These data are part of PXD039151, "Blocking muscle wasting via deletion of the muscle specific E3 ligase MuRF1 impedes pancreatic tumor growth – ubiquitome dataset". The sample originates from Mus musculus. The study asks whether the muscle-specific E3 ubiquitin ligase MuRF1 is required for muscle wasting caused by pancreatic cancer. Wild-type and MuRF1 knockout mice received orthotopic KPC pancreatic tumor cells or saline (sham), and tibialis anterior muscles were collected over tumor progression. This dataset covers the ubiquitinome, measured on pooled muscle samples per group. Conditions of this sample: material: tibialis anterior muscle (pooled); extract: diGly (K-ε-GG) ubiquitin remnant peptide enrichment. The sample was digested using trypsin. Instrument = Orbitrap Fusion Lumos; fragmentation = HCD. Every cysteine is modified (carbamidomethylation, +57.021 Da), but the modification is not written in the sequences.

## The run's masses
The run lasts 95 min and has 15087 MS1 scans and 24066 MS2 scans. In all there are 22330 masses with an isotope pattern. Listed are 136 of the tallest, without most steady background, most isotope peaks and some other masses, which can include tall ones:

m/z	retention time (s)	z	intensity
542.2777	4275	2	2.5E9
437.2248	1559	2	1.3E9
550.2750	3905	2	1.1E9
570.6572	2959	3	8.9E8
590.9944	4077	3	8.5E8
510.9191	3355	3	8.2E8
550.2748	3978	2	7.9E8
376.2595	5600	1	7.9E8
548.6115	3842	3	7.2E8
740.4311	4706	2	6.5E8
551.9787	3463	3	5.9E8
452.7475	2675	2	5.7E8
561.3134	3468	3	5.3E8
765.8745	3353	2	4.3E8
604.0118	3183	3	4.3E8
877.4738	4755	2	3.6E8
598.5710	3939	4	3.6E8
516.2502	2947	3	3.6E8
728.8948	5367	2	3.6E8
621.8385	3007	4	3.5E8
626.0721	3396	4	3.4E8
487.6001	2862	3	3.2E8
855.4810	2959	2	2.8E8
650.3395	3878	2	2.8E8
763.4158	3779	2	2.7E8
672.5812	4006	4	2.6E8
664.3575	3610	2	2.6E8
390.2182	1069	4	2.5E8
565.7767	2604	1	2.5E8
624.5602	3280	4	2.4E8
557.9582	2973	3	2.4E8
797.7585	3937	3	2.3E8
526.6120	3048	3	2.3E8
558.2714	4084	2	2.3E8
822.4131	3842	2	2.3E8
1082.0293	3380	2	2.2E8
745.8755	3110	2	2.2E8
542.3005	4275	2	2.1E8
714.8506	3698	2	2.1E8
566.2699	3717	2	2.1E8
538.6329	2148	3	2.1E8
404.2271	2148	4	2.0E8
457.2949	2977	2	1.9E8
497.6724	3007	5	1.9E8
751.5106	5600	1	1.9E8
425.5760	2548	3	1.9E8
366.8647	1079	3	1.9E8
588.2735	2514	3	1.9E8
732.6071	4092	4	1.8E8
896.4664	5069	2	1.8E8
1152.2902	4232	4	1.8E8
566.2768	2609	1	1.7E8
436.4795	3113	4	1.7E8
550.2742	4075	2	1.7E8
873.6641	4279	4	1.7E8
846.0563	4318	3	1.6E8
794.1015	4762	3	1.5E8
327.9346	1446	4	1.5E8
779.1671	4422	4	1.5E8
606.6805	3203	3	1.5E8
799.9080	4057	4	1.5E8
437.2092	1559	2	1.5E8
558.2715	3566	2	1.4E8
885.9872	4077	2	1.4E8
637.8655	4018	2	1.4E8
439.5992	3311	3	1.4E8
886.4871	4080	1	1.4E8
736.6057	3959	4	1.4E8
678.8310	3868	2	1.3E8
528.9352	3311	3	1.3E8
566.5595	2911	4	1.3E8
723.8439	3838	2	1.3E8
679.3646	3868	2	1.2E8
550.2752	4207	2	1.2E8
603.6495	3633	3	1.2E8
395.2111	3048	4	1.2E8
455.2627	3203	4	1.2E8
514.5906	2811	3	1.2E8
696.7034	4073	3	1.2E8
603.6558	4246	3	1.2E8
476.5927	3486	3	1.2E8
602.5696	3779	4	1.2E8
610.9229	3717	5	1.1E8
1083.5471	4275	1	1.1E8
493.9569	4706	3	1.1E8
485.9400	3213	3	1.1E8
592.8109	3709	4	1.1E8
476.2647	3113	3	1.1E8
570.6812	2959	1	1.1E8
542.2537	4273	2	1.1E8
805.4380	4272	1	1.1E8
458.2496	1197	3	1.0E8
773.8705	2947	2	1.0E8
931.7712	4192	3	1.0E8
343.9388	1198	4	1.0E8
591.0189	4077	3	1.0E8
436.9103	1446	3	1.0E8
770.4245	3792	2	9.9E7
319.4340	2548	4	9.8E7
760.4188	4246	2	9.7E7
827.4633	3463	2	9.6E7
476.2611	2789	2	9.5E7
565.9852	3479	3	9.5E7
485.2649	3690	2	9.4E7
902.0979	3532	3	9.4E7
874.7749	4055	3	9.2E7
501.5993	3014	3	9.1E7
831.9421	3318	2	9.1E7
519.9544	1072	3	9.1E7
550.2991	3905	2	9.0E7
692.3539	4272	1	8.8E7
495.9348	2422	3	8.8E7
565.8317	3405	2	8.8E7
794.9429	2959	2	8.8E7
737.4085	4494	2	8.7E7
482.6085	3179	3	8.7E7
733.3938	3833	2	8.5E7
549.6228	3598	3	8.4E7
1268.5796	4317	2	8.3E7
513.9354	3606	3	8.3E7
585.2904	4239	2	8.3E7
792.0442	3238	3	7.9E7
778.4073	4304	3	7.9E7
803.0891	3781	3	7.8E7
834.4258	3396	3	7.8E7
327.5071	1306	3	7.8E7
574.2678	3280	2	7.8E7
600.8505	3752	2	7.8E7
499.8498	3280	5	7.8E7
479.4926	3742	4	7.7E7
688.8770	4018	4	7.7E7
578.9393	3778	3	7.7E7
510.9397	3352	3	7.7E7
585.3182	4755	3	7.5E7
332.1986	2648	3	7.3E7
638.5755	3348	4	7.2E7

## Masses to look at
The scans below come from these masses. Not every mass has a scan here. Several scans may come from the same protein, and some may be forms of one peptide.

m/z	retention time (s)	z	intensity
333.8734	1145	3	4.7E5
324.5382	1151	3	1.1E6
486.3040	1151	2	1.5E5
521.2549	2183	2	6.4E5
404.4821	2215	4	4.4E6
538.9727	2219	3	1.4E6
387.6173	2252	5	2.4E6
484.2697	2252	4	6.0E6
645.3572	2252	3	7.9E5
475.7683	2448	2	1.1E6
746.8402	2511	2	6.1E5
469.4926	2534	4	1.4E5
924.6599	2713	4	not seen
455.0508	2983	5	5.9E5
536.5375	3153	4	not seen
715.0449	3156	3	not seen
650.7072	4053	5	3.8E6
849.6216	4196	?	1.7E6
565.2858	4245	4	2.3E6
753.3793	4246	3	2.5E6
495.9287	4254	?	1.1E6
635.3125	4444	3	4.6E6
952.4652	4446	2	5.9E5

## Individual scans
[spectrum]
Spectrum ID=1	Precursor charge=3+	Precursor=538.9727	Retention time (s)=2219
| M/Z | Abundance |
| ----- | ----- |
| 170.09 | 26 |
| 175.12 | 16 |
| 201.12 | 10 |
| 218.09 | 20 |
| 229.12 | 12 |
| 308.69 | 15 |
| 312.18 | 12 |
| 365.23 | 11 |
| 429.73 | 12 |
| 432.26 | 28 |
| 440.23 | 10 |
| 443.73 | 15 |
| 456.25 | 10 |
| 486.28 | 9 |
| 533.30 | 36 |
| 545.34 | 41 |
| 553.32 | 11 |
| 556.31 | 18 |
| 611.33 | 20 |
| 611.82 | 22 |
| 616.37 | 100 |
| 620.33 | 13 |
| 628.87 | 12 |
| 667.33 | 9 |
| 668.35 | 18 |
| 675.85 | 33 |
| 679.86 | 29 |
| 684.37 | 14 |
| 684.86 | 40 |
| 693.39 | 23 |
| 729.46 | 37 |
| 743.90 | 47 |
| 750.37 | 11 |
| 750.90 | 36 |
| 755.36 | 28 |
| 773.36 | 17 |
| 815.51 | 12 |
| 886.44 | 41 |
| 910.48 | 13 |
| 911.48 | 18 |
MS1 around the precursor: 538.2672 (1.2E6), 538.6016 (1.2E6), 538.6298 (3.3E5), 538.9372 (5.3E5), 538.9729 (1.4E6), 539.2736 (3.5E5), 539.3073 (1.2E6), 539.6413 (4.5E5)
Proposed peptides: {"KKEEEELIALKER": "almost certain"}
Protein: Troponin T, fast skeletal muscle (Tnnt3, Q9QZ47)
Fragment matches: 175.12 y1; 432.26 y3; 545.34 y4; 616.37 y5; 308.69 y5++; 729.46 y6; 365.23 y6++; 679.86 y11++; 743.90 y12++; 773.36 b6; 886.44 b7; 443.73 b7++; 755.36 b6-H2O; 533.30 parent-NH3+++

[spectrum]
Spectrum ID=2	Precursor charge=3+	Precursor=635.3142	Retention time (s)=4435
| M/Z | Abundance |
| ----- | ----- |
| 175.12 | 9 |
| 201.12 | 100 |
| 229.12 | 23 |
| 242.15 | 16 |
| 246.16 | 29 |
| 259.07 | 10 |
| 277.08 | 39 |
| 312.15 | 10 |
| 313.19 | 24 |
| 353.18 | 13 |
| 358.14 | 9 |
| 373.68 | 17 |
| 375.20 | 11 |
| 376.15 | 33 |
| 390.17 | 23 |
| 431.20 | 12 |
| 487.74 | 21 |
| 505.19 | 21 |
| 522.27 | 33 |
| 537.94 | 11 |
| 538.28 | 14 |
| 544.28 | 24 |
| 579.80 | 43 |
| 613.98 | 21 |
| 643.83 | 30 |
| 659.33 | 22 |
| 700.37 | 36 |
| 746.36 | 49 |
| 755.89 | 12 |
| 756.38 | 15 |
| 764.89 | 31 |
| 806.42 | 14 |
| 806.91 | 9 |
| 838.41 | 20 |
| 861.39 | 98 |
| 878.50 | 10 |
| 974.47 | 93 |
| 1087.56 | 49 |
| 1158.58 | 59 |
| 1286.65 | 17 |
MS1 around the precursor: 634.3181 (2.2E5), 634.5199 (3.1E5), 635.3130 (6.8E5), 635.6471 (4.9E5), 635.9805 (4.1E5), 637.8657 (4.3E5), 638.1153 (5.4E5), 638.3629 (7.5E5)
Proposed peptides: {"DLM[Oxidation]ELQALIDSHFEAR": "almost certain"}
Protein: Troponin T, fast skeletal muscle (Tnnt3, Q9QZ47)
Fragment matches: 175.12 y1; 246.16 y2; 375.20 y3; 522.27 y4; 659.33 y5; 746.36 y6; 373.68 y6++; 861.39 y7; 431.20 y7++; 974.47 y8; 487.74 y8++; 1087.56 y9; 544.28 y9++; 579.80 y10++; 1286.65 y11; 643.83 y11++; 700.37 y12++; 764.89 y13++; 838.41 y14++; 229.12 b2; 376.15 b3; 505.19 b4; 755.89 y13-H2O++; 756.38 y13-NH3++; 312.15 b3-CH4SO; 358.14 b3-H2O; 201.12 a2; 613.98 parent-CH4SO+++; 242.15 int. LQ; 259.07 int. M[Oxidation]E-H2O; 277.08 int. M[Oxidation]E; 313.19 int. LQA; 390.17 int. LM[Oxidation]E

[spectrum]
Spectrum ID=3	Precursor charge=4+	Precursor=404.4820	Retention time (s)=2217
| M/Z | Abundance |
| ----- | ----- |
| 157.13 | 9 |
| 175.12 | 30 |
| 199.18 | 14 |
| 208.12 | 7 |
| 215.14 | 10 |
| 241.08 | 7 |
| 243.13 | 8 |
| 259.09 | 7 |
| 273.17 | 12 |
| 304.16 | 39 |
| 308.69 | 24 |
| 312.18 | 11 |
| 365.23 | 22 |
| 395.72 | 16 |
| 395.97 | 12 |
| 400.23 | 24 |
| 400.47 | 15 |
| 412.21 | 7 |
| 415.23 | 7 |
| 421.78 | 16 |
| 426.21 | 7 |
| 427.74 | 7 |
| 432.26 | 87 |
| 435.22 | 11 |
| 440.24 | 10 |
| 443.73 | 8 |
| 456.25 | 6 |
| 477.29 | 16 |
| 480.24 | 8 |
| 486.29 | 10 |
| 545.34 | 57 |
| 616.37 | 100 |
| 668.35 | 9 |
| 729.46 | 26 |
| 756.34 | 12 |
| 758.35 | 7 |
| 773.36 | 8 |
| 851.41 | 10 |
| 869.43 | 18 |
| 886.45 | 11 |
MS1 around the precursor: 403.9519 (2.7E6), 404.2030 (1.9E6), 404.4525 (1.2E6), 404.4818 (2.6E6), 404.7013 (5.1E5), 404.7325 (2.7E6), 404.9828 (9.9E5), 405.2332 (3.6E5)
Same neutral mass as scan 1, in a different charge state and at about the same time. Recurring here: that scan's b7++, y1, y3, y4, y5, y5++, y6 and y6++.
Proposed peptides: {"KKEEEELIALKER": "almost certain"}
Protein: Troponin T, fast skeletal muscle (Tnnt3, Q9QZ47)
Fragment matches: 175.12 y1; 304.16 y2; 432.26 y3; 545.34 y4; 273.17 y4++; 616.37 y5; 308.69 y5++; 729.46 y6; 365.23 y6++; 421.78 y7++; 486.29 y8++; 773.36 b6; 886.45 b7; 443.73 b7++; 415.23 y3-NH3; 208.12 y3-NH3++; 477.29 y8-H2O++; 756.34 b6-NH3; 869.43 b7-NH3; 435.22 b7-NH3++; 400.23 parent-NH3++++; 215.14 int. EL-CO; 241.08 int. EE-H2O; 243.13 int. EL; 259.09 int. EE; 400.47 parent-NH3++++ 13C

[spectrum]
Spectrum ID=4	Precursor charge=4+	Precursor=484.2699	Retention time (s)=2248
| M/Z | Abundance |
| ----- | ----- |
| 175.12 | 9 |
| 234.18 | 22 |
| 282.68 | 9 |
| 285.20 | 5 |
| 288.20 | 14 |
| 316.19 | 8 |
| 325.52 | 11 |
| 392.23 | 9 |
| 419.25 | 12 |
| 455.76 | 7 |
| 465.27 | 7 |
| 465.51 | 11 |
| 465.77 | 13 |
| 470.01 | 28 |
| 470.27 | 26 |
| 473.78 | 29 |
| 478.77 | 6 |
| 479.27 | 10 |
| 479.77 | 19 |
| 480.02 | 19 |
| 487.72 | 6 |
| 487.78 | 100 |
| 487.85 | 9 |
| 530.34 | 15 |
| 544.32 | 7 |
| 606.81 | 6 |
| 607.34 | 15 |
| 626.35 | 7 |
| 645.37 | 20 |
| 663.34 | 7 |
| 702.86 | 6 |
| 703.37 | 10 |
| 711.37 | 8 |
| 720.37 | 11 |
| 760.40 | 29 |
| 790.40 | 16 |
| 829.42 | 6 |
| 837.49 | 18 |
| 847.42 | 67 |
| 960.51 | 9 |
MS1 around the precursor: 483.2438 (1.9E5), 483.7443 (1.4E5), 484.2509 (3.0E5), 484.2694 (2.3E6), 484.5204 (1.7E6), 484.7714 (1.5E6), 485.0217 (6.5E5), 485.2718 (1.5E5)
Proposed peptides: {"RKPLNIDHLSDDK[GG]LR": "almost certain"}
Protein: Troponin T, fast skeletal muscle (Tnnt3, Q9QZ47)
Fragment matches: 175.12 y1; 288.20 y2; 530.34 y3; 645.37 y4; 760.40 y5; 847.42 y6; 960.51 y7; 606.81 y9++; 663.34 y10++; 720.37 y11++; 285.20 b2; 837.49 b7; 419.25 b7++; 487.78 b8++; 325.52 b8+++; 544.32 b9++; 392.23 b10+++; 702.86 b12++; 829.42 y6-H2O; 478.77 b8-H2O++; 479.27 b8-NH3++; 479.77 parent-H2O++++; 480.02 parent-NH3++++; 703.37 b12++ 13C

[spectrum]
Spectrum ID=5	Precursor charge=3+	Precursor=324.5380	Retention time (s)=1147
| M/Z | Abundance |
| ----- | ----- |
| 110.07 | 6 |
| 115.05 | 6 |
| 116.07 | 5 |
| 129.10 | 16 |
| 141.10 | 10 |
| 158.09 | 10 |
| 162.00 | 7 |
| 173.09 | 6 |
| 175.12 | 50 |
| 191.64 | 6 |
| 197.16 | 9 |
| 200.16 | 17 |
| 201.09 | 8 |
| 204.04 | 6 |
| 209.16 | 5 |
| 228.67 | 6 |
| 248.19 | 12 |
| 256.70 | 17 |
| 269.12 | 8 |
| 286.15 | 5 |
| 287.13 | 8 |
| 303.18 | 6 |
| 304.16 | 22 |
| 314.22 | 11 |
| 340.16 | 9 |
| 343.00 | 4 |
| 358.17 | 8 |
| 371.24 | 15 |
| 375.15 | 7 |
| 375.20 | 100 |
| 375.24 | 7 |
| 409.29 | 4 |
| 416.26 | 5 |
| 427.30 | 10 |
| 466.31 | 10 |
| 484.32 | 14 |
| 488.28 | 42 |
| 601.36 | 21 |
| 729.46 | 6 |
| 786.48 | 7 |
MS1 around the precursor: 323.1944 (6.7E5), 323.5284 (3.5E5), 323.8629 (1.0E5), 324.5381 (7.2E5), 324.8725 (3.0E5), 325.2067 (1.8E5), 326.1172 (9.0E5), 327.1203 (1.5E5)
Proposed peptides: {"KK[GG]ILAER": "about even", "K[GG]KILAER": "about even"}
Positional isomers that this scan does not fully resolve.
Protein: Troponin T, fast skeletal muscle (Tnnt3, Q9QZ47) (or a close relative)
Fragment matches (first sequence): 175.12 y1; 304.16 y2; 375.20 y3; 488.28 y4; 601.36 y5; 371.24 b2; 484.32 b3; 158.09 y1-NH3; 286.15 y2-H2O; 287.13 y2-NH3; 358.17 y3-NH3; 466.31 b3-H2O; 173.09 int. AE-CO; 201.09 int. AE

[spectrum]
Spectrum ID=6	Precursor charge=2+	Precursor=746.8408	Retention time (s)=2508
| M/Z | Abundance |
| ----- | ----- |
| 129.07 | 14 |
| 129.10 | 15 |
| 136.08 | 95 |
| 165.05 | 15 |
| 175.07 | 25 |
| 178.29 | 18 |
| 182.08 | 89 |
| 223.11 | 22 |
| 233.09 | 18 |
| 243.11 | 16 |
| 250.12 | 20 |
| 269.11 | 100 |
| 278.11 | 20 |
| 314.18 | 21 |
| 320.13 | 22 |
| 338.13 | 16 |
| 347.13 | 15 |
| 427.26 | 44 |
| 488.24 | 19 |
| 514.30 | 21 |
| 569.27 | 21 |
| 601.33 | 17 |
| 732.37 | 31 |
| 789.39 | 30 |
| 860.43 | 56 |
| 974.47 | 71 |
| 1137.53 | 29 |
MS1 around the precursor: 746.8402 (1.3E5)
Proposed peptides: {"K[GG]ALSSMGANYSSY": "almost certain"}
Protein: Troponin T, fast skeletal muscle (Tnnt3, Q9QZ47)
Fragment matches: 182.08 y1; 269.11 y2; 314.18 b2; 427.26 b3; 514.30 b4; 601.33 b5; 732.37 b6; 789.39 b7; 860.43 b8; 974.47 b9; 1137.53 b10; 569.27 b10++; 338.13 y3-H2O; 129.07 int. GA; 175.07 int. SS; 243.11 int. GAN; 250.12 int. NY-CO; 278.11 int. NY; 136.08 Imm-Y

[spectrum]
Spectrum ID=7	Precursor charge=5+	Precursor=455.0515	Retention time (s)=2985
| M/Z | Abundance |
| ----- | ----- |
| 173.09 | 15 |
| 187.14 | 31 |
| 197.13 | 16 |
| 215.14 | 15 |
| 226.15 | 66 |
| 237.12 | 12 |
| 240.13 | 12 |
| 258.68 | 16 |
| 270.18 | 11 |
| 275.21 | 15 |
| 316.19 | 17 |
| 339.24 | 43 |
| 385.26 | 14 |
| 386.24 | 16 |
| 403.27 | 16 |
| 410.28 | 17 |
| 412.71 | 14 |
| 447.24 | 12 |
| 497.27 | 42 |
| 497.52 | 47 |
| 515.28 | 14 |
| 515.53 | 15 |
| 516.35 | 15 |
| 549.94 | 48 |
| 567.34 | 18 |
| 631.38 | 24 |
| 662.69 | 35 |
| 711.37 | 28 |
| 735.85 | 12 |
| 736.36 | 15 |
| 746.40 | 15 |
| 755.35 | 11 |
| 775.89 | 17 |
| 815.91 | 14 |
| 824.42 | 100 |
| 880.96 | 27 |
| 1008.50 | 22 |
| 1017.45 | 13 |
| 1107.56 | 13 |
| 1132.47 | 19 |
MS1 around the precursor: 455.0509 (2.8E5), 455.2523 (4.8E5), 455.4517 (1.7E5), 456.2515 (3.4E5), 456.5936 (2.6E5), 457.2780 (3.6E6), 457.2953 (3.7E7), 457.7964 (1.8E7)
Proposed peptides: {"LTAPKIPEGEKVDFDDIQKK": "almost certain"}
Protein: Troponin T, fast skeletal muscle (Tnnt3, Q9QZ47)
Fragment matches: 275.21 y2; 403.27 y3; 516.35 y4; 258.68 y4++; 631.38 y5; 316.19 y5++; 746.40 y6; 447.24 y7++; 1008.50 y8; 1107.56 y9; 711.37 y12++; 775.89 y13++; 824.42 y14++; 549.94 y14+++; 880.96 y15++; 662.69 y17+++; 215.14 b2; 385.26 y3-H2O; 386.24 y3-NH3; 815.91 y14-NH3++; 197.13 b2-H2O; 187.14 a2; 173.09 int. TA; 226.15 int. PK; 339.24 int. PKI; 410.28 int. APKI

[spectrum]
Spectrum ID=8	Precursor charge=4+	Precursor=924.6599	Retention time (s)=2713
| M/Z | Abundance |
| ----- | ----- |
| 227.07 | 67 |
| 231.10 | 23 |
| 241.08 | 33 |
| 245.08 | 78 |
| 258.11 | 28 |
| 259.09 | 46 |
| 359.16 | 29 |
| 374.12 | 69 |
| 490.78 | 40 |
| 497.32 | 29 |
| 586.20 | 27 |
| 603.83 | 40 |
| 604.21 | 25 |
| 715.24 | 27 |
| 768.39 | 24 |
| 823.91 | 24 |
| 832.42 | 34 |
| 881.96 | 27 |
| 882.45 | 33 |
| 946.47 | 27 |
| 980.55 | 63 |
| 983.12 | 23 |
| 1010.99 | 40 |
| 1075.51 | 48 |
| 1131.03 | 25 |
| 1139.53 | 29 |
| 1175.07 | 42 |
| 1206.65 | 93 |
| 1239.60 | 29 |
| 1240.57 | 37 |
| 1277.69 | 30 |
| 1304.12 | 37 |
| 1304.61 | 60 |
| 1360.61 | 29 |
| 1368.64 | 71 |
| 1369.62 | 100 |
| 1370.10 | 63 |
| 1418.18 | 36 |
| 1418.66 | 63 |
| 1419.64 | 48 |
Proposed peptides: {"[Acetyl]-SDEETEQVEEEAQEEEVQEEAPEPEEKPRPK": "almost certain"}
Protein: a variant or close relative of Troponin T, fast skeletal muscle (Tnnt3, Q9QZ47)
Fragment matches: 497.32 y4; 980.55 y8; 490.78 y8++; 1206.65 y10; 603.83 y10++; 1277.69 y11; 768.39 y13++; 832.42 y14++; 881.96 y15++; 946.47 y16++; 1010.99 y17++; 1075.51 y18++; 1139.53 y19++; 1175.07 y20++; 1239.60 y21++; 1304.12 y22++; 1368.64 y23++; 1418.18 y24++; 245.08 b2; 374.12 b3; 604.21 b5; 823.91 y14-NH3++; 1131.03 y19-NH3++; 227.07 b2-H2O; 586.20 b5-H2O; 715.24 b6-H2O; 231.10 int. ET; 241.08 int. EE-H2O; 258.11 int. EQ; 259.09 int. EE; 359.16 int. TEQ; 882.45 y15++ 13C

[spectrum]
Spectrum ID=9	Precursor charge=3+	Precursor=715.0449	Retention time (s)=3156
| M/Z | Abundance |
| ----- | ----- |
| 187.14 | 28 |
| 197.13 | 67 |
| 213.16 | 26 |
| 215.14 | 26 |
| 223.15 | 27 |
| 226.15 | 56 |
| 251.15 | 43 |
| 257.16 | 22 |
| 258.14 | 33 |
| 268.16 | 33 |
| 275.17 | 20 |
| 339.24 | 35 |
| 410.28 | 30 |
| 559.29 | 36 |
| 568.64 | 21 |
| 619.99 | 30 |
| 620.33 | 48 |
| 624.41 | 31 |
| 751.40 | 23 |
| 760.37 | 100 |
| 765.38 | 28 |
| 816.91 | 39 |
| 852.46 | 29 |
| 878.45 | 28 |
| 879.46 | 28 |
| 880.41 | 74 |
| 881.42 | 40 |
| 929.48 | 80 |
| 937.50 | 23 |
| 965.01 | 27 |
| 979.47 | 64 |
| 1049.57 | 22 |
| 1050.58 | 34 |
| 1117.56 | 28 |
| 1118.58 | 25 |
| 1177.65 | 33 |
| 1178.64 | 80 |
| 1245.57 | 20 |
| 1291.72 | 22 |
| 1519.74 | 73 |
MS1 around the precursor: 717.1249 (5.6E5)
Against scan 7, this peptide measures about 128.11 Da lighter. The peaks in common include scan 7's b2. Moved by the same mass, divided by the ion's charge: that scan's y8 to 880.41 (y7 here), y9 to 979.47 (y8 here), y14++ to 760.37 (y13++ here), y15++ to 816.91 (y14++ here), y17+++ to 619.99 (y16+++ here).
Proposed peptides: {"LTAPKIPEGEKVDFDDIQK": "almost certain"}
Protein: Troponin T, fast skeletal muscle (Tnnt3, Q9QZ47)
Fragment matches: 275.17 y2; 765.38 y6; 880.41 y7; 979.47 y8; 1519.74 y13; 760.37 y13++; 816.91 y14++; 929.48 y16++; 619.99 y16+++; 965.01 y17++; 215.14 b2; 624.41 b6; 878.45 b16++; 257.16 y2-H2O; 258.14 y2-NH3; 197.13 b2-H2O; 268.16 b3-H2O; 187.14 a2; 226.15 int. PK; 339.24 int. PKI; 410.28 int. APKI; 620.33 y16+++ 13C

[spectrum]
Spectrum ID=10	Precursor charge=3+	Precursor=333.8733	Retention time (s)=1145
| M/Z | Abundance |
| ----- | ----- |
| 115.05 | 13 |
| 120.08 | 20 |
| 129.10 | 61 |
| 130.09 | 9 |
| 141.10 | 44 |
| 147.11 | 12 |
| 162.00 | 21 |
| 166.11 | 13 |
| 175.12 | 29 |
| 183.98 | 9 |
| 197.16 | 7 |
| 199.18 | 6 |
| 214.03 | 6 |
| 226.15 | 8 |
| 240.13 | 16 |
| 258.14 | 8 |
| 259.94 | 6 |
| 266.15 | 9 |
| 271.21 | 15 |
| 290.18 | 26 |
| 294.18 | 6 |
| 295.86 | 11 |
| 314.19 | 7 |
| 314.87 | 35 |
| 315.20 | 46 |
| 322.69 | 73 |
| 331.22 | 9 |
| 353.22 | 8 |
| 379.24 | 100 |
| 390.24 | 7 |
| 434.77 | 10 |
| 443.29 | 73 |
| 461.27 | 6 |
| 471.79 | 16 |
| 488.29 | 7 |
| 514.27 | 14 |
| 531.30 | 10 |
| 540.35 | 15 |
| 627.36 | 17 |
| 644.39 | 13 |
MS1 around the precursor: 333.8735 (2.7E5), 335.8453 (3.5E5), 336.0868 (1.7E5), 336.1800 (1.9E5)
Proposed peptides: {"K[GG]ILAERR": "almost certain"}
Protein: Troponin T, fast skeletal muscle (Tnnt3, Q9QZ47) (or a close relative)
Fragment matches: 175.12 y1; 331.22 y2; 166.11 y2++; 531.30 y4; 266.15 y4++; 644.39 y5; 322.69 y5++; 379.24 y6++; 540.35 b4; 514.27 y4-NH3; 627.36 y5-NH3; 314.19 y5-NH3++; 226.15 b3-H2O++

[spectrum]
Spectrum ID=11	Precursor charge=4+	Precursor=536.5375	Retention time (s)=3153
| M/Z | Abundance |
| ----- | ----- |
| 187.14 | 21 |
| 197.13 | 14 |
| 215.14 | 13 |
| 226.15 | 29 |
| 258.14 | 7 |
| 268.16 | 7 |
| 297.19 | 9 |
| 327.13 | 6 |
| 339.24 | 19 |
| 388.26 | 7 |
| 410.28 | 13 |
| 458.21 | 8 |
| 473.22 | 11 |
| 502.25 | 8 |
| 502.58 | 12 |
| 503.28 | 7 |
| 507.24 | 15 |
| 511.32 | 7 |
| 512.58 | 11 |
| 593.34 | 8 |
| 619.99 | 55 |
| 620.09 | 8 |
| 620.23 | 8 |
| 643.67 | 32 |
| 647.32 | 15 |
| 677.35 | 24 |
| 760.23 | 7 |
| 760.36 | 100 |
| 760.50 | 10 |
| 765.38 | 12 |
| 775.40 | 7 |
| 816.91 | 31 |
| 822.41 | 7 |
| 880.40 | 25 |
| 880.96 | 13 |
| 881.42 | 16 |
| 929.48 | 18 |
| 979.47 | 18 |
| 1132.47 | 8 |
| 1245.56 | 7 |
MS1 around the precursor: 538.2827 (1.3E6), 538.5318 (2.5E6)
The same neutral mass as scan 9, at another charge and at about the same time. The peaks in common include that scan's b2, y6, y7, y8, y13++, y14++, y16++ and y16+++.
Proposed peptides: {"LTAPKIPEGEKVDFDDIQK": "almost certain"}
Protein: Troponin T, fast skeletal muscle (Tnnt3, Q9QZ47)
Fragment matches: 388.26 y3; 503.28 y4; 765.38 y6; 880.40 y7; 979.47 y8; 647.32 y11++; 760.36 y13++; 507.24 y13+++; 816.91 y14++; 880.96 y15++; 929.48 y16++; 619.99 y16+++; 643.67 y17+++; 677.35 y18+++; 215.14 b2; 511.32 b5; 258.14 y2-NH3; 197.13 b2-H2O; 268.16 b3-H2O; 187.14 a2; 226.15 int. PK; 297.19 int. APK; 339.24 int. PKI; 410.28 int. APKI

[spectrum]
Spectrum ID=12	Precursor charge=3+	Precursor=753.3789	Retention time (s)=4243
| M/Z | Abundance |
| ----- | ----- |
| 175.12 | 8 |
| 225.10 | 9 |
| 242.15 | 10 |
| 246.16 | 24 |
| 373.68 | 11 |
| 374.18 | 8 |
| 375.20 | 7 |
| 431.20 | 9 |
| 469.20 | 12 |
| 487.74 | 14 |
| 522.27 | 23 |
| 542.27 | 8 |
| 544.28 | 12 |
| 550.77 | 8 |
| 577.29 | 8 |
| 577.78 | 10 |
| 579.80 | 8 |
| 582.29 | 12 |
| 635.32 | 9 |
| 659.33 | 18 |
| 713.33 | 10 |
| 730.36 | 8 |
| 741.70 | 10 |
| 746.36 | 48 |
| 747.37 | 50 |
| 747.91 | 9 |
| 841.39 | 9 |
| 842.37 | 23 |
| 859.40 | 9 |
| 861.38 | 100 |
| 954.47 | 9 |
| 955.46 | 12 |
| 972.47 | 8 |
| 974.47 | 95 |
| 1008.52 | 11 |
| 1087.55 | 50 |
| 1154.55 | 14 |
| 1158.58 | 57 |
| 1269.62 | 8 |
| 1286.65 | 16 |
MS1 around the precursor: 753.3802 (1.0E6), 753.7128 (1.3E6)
Against scan 2, the neutral mass is about 354.19 Da heavier. Recurring here: scan 2's y7, y7++, y8, y8++, y9, y9++, y10++ and y11. Moved by the same mass: that scan's b3 to 730.36 (b6 here), b4 to 859.40 (b7 here).
Proposed peptides: {"QNKDLMELQALIDSHFEAR": "almost certain"}
Protein: Troponin T, fast skeletal muscle (Tnnt3, Q9QZ47)
Fragment matches: 175.12 y1; 246.16 y2; 375.20 y3; 522.27 y4; 659.33 y5; 746.36 y6; 373.68 y6++; 861.38 y7; 431.20 y7++; 974.47 y8; 487.74 y8++; 1087.55 y9; 544.28 y9++; 1158.58 y10; 579.80 y10++; 1286.65 y11; 1008.52 y17++; 730.36 b6; 859.40 b7; 972.47 b8; 550.77 b9++; 1269.62 y11-NH3; 635.32 y11-NH3++; 225.10 b2-H2O; 469.20 b4-NH3; 582.29 b5-NH3; 713.33 b6-NH3; 841.39 b7-H2O; 842.37 b7-NH3; 954.47 b8-H2O; 955.46 b8-NH3; 542.27 b9-NH3++; 1154.55 b10-NH3; 577.29 b10-H2O++; 577.78 b10-NH3++; 747.37 parent-H2O+++; 242.15 int. LQ

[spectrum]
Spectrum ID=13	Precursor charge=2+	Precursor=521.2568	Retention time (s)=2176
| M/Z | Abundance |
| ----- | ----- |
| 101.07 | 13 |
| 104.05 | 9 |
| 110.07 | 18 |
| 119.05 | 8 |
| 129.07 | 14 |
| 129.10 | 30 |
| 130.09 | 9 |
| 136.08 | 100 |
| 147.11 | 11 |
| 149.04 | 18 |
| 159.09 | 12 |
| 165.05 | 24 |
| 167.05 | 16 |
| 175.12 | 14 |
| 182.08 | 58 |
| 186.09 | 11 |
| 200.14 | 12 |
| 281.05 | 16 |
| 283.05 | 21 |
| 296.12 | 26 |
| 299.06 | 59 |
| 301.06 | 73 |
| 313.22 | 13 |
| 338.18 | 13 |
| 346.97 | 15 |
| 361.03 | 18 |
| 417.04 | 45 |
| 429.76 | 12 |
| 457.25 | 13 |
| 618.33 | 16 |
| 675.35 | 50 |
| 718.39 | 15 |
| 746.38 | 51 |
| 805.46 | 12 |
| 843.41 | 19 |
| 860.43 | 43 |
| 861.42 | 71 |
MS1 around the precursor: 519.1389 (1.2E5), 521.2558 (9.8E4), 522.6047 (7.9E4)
Proposed peptides: {"KALSSMGANY": "almost certain"}
Protein: Troponin T, fast skeletal muscle (Tnnt3, Q9QZ47)
Fragment matches: 182.08 y1; 296.12 y2; 200.14 b2; 313.22 b3; 618.33 b6; 675.35 b7; 338.18 b7++; 746.38 b8; 860.43 b9; 843.41 b9-NH3; 718.39 a8; 101.07 int. GA-CO; 129.07 int. GA; 186.09 int. AN; 104.05 Imm-M; 136.08 Imm-Y

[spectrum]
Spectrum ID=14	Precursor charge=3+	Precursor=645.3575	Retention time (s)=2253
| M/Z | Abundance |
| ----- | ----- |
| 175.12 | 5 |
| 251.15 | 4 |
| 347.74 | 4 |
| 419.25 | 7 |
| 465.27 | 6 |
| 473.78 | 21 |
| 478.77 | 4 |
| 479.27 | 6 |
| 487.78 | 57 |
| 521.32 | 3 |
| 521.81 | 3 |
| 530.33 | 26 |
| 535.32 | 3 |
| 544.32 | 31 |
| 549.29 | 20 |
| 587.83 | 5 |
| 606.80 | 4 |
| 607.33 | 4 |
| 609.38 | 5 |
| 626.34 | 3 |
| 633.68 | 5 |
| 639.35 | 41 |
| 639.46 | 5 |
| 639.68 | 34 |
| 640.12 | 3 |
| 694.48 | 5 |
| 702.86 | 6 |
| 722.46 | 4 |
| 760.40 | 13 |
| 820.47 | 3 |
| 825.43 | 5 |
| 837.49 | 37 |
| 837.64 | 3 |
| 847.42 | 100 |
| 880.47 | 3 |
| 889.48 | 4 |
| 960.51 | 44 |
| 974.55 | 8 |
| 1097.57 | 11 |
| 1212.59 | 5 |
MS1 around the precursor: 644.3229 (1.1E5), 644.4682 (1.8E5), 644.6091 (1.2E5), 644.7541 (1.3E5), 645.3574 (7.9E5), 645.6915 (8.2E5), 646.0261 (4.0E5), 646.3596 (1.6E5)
Same neutral mass as scan 4, in a different charge state and at about the same time. Recurring here: that scan's b8++, b9++, b12++, y1, y5, y6, y7 and y9++.
Proposed peptides: {"RKPLNIDHLSDDK[GG]LR": "almost certain"}
Protein: Troponin T, fast skeletal muscle (Tnnt3, Q9QZ47)
Fragment matches: 175.12 y1; 760.40 y5; 847.42 y6; 960.51 y7; 1097.57 y8; 549.29 y8++; 1212.59 y9; 606.80 y9++; 825.43 y13++; 889.48 y14++; 609.38 b5; 722.46 b6; 837.49 b7; 419.25 b7++; 974.55 b8; 487.78 b8++; 544.32 b9++; 587.83 b10++; 702.86 b12++; 880.47 b14++; 820.47 b7-NH3; 478.77 b8-H2O++; 479.27 b8-NH3++; 535.32 b9-H2O++; 639.35 parent-H2O+++; 639.68 parent-NH3+++; 251.15 int. HL

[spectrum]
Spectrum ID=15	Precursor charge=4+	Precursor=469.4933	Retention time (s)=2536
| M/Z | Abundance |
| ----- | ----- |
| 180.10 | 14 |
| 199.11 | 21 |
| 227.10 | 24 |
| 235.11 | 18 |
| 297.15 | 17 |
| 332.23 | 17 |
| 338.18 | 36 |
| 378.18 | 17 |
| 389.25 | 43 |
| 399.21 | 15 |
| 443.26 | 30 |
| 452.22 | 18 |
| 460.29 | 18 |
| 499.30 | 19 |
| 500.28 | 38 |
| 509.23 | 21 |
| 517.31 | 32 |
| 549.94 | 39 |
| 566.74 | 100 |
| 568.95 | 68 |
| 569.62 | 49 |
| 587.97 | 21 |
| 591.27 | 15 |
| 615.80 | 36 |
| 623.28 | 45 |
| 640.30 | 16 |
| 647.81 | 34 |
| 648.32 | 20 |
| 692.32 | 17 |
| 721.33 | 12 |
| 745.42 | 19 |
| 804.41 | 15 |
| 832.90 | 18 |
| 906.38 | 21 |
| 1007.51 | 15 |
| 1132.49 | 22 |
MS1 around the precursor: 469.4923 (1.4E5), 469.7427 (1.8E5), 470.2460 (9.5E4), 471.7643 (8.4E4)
Proposed peptides: {"IPEGEKVDFDDIQK[GG]K": "more likely than not", "IPEGEKVDFDDIQKK[GG]": "less likely"}
Positional isomers that this scan does not fully resolve.
Protein: Troponin T, fast skeletal muscle (Tnnt3, Q9QZ47)
Fragment matches (first sequence): 389.25 y2; 517.31 y3; 745.42 y5; 1007.51 y7; 832.90 y13++; 587.97 y14+++; 623.28 b11++; 499.30 y3-H2O; 500.28 y3-NH3

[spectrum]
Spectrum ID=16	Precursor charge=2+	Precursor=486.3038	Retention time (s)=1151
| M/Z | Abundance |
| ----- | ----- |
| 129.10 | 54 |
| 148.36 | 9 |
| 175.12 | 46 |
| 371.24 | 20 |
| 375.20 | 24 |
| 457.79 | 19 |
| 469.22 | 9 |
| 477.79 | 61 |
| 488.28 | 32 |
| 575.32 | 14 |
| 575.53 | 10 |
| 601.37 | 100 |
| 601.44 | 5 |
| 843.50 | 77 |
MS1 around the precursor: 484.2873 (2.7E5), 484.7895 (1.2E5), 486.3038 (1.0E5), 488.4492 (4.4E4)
Proposed peptides: {"KK[GG]ILAER": "almost certain"}
Protein: Troponin T, fast skeletal muscle (Tnnt3, Q9QZ47) (or a close relative)
Fragment matches: 175.12 y1; 375.20 y3; 488.28 y4; 601.37 y5; 843.50 y6; 371.24 b2; 477.79 parent-NH3++

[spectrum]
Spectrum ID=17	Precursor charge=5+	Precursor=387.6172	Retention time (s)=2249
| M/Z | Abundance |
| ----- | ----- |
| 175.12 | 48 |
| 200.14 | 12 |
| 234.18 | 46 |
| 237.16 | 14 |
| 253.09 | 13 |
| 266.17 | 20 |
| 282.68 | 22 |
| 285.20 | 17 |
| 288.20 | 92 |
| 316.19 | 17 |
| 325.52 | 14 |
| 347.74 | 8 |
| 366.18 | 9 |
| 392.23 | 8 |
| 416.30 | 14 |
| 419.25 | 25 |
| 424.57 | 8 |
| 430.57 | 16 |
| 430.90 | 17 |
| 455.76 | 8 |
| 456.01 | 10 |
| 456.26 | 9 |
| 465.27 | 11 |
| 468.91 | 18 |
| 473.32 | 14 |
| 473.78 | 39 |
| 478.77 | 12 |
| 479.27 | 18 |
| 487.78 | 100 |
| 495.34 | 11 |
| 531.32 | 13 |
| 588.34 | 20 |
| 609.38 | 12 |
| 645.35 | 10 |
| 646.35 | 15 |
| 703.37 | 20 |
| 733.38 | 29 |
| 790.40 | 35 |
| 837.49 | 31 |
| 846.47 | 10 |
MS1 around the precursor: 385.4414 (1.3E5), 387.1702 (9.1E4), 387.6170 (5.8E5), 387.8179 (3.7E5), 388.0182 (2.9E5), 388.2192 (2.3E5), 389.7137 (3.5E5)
Proposed peptides: {"RK[GG]PLNIDHLSDDKLR": "highly likely", "RKPLNIDHLSDDK[GG]LR": "less likely"}
Positional isomers that this scan does not fully resolve.
Protein: Troponin T, fast skeletal muscle (Tnnt3, Q9QZ47)
Fragment matches (first sequence): 175.12 y1; 288.20 y2; 416.30 y3; 531.32 y4; 266.17 y4++; 646.35 y5; 733.38 y6; 846.47 y7; 609.38 b4; 200.14 y3-NH3++; 479.27 b3-NH3; 645.35 parent+++; 366.18 int. IDH

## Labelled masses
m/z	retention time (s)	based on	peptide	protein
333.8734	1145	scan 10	K[GG]ILAERR	Tnnt3 (or a close relative)
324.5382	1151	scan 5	KK[GG]ILAER (site uncertain)	Tnnt3 (or a close relative)
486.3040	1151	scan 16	KK[GG]ILAER	Tnnt3 (or a close relative)
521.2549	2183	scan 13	KALSSMGANY	Tnnt3
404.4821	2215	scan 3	KKEEEELIALKER	Tnnt3
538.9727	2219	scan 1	KKEEEELIALKER	Tnnt3
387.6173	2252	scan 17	RK[GG]PLNIDHLSDDKLR (site uncertain)	Tnnt3
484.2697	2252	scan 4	RKPLNIDHLSDDK[GG]LR	Tnnt3
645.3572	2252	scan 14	RKPLNIDHLSDDK[GG]LR	Tnnt3
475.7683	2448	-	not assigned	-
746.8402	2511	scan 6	K[GG]ALSSMGANYSSY	Tnnt3
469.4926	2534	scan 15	IPEGEKVDFDDIQK[GG]K (site uncertain)	Tnnt3
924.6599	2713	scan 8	[Acetyl]-SDEETEQVEEEAQEEEVQEEAPEPEEKPRPK	a variant or close relative of Tnnt3
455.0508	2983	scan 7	LTAPKIPEGEKVDFDDIQKK	Tnnt3
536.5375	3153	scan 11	LTAPKIPEGEKVDFDDIQK	Tnnt3
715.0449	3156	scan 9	LTAPKIPEGEKVDFDDIQK	Tnnt3
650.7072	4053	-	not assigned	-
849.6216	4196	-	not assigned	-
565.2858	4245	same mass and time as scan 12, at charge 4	QNKDLMELQALIDSHFEAR	Tnnt3
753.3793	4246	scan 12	QNKDLMELQALIDSHFEAR	Tnnt3
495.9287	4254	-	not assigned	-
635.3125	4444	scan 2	DLM[Oxidation]ELQALIDSHFEAR	Tnnt3
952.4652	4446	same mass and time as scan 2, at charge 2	DLM[Oxidation]ELQALIDSHFEAR	Tnnt3

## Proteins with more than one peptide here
- Scans 1, 2, 3, 4, 5, 6, 7, 8, 9, 10, 11, 12, 13, 14, 15, 16 and 17: 12 peptides of Troponin T, fast skeletal muscle (Tnnt3, Q9QZ47) or of its close relatives.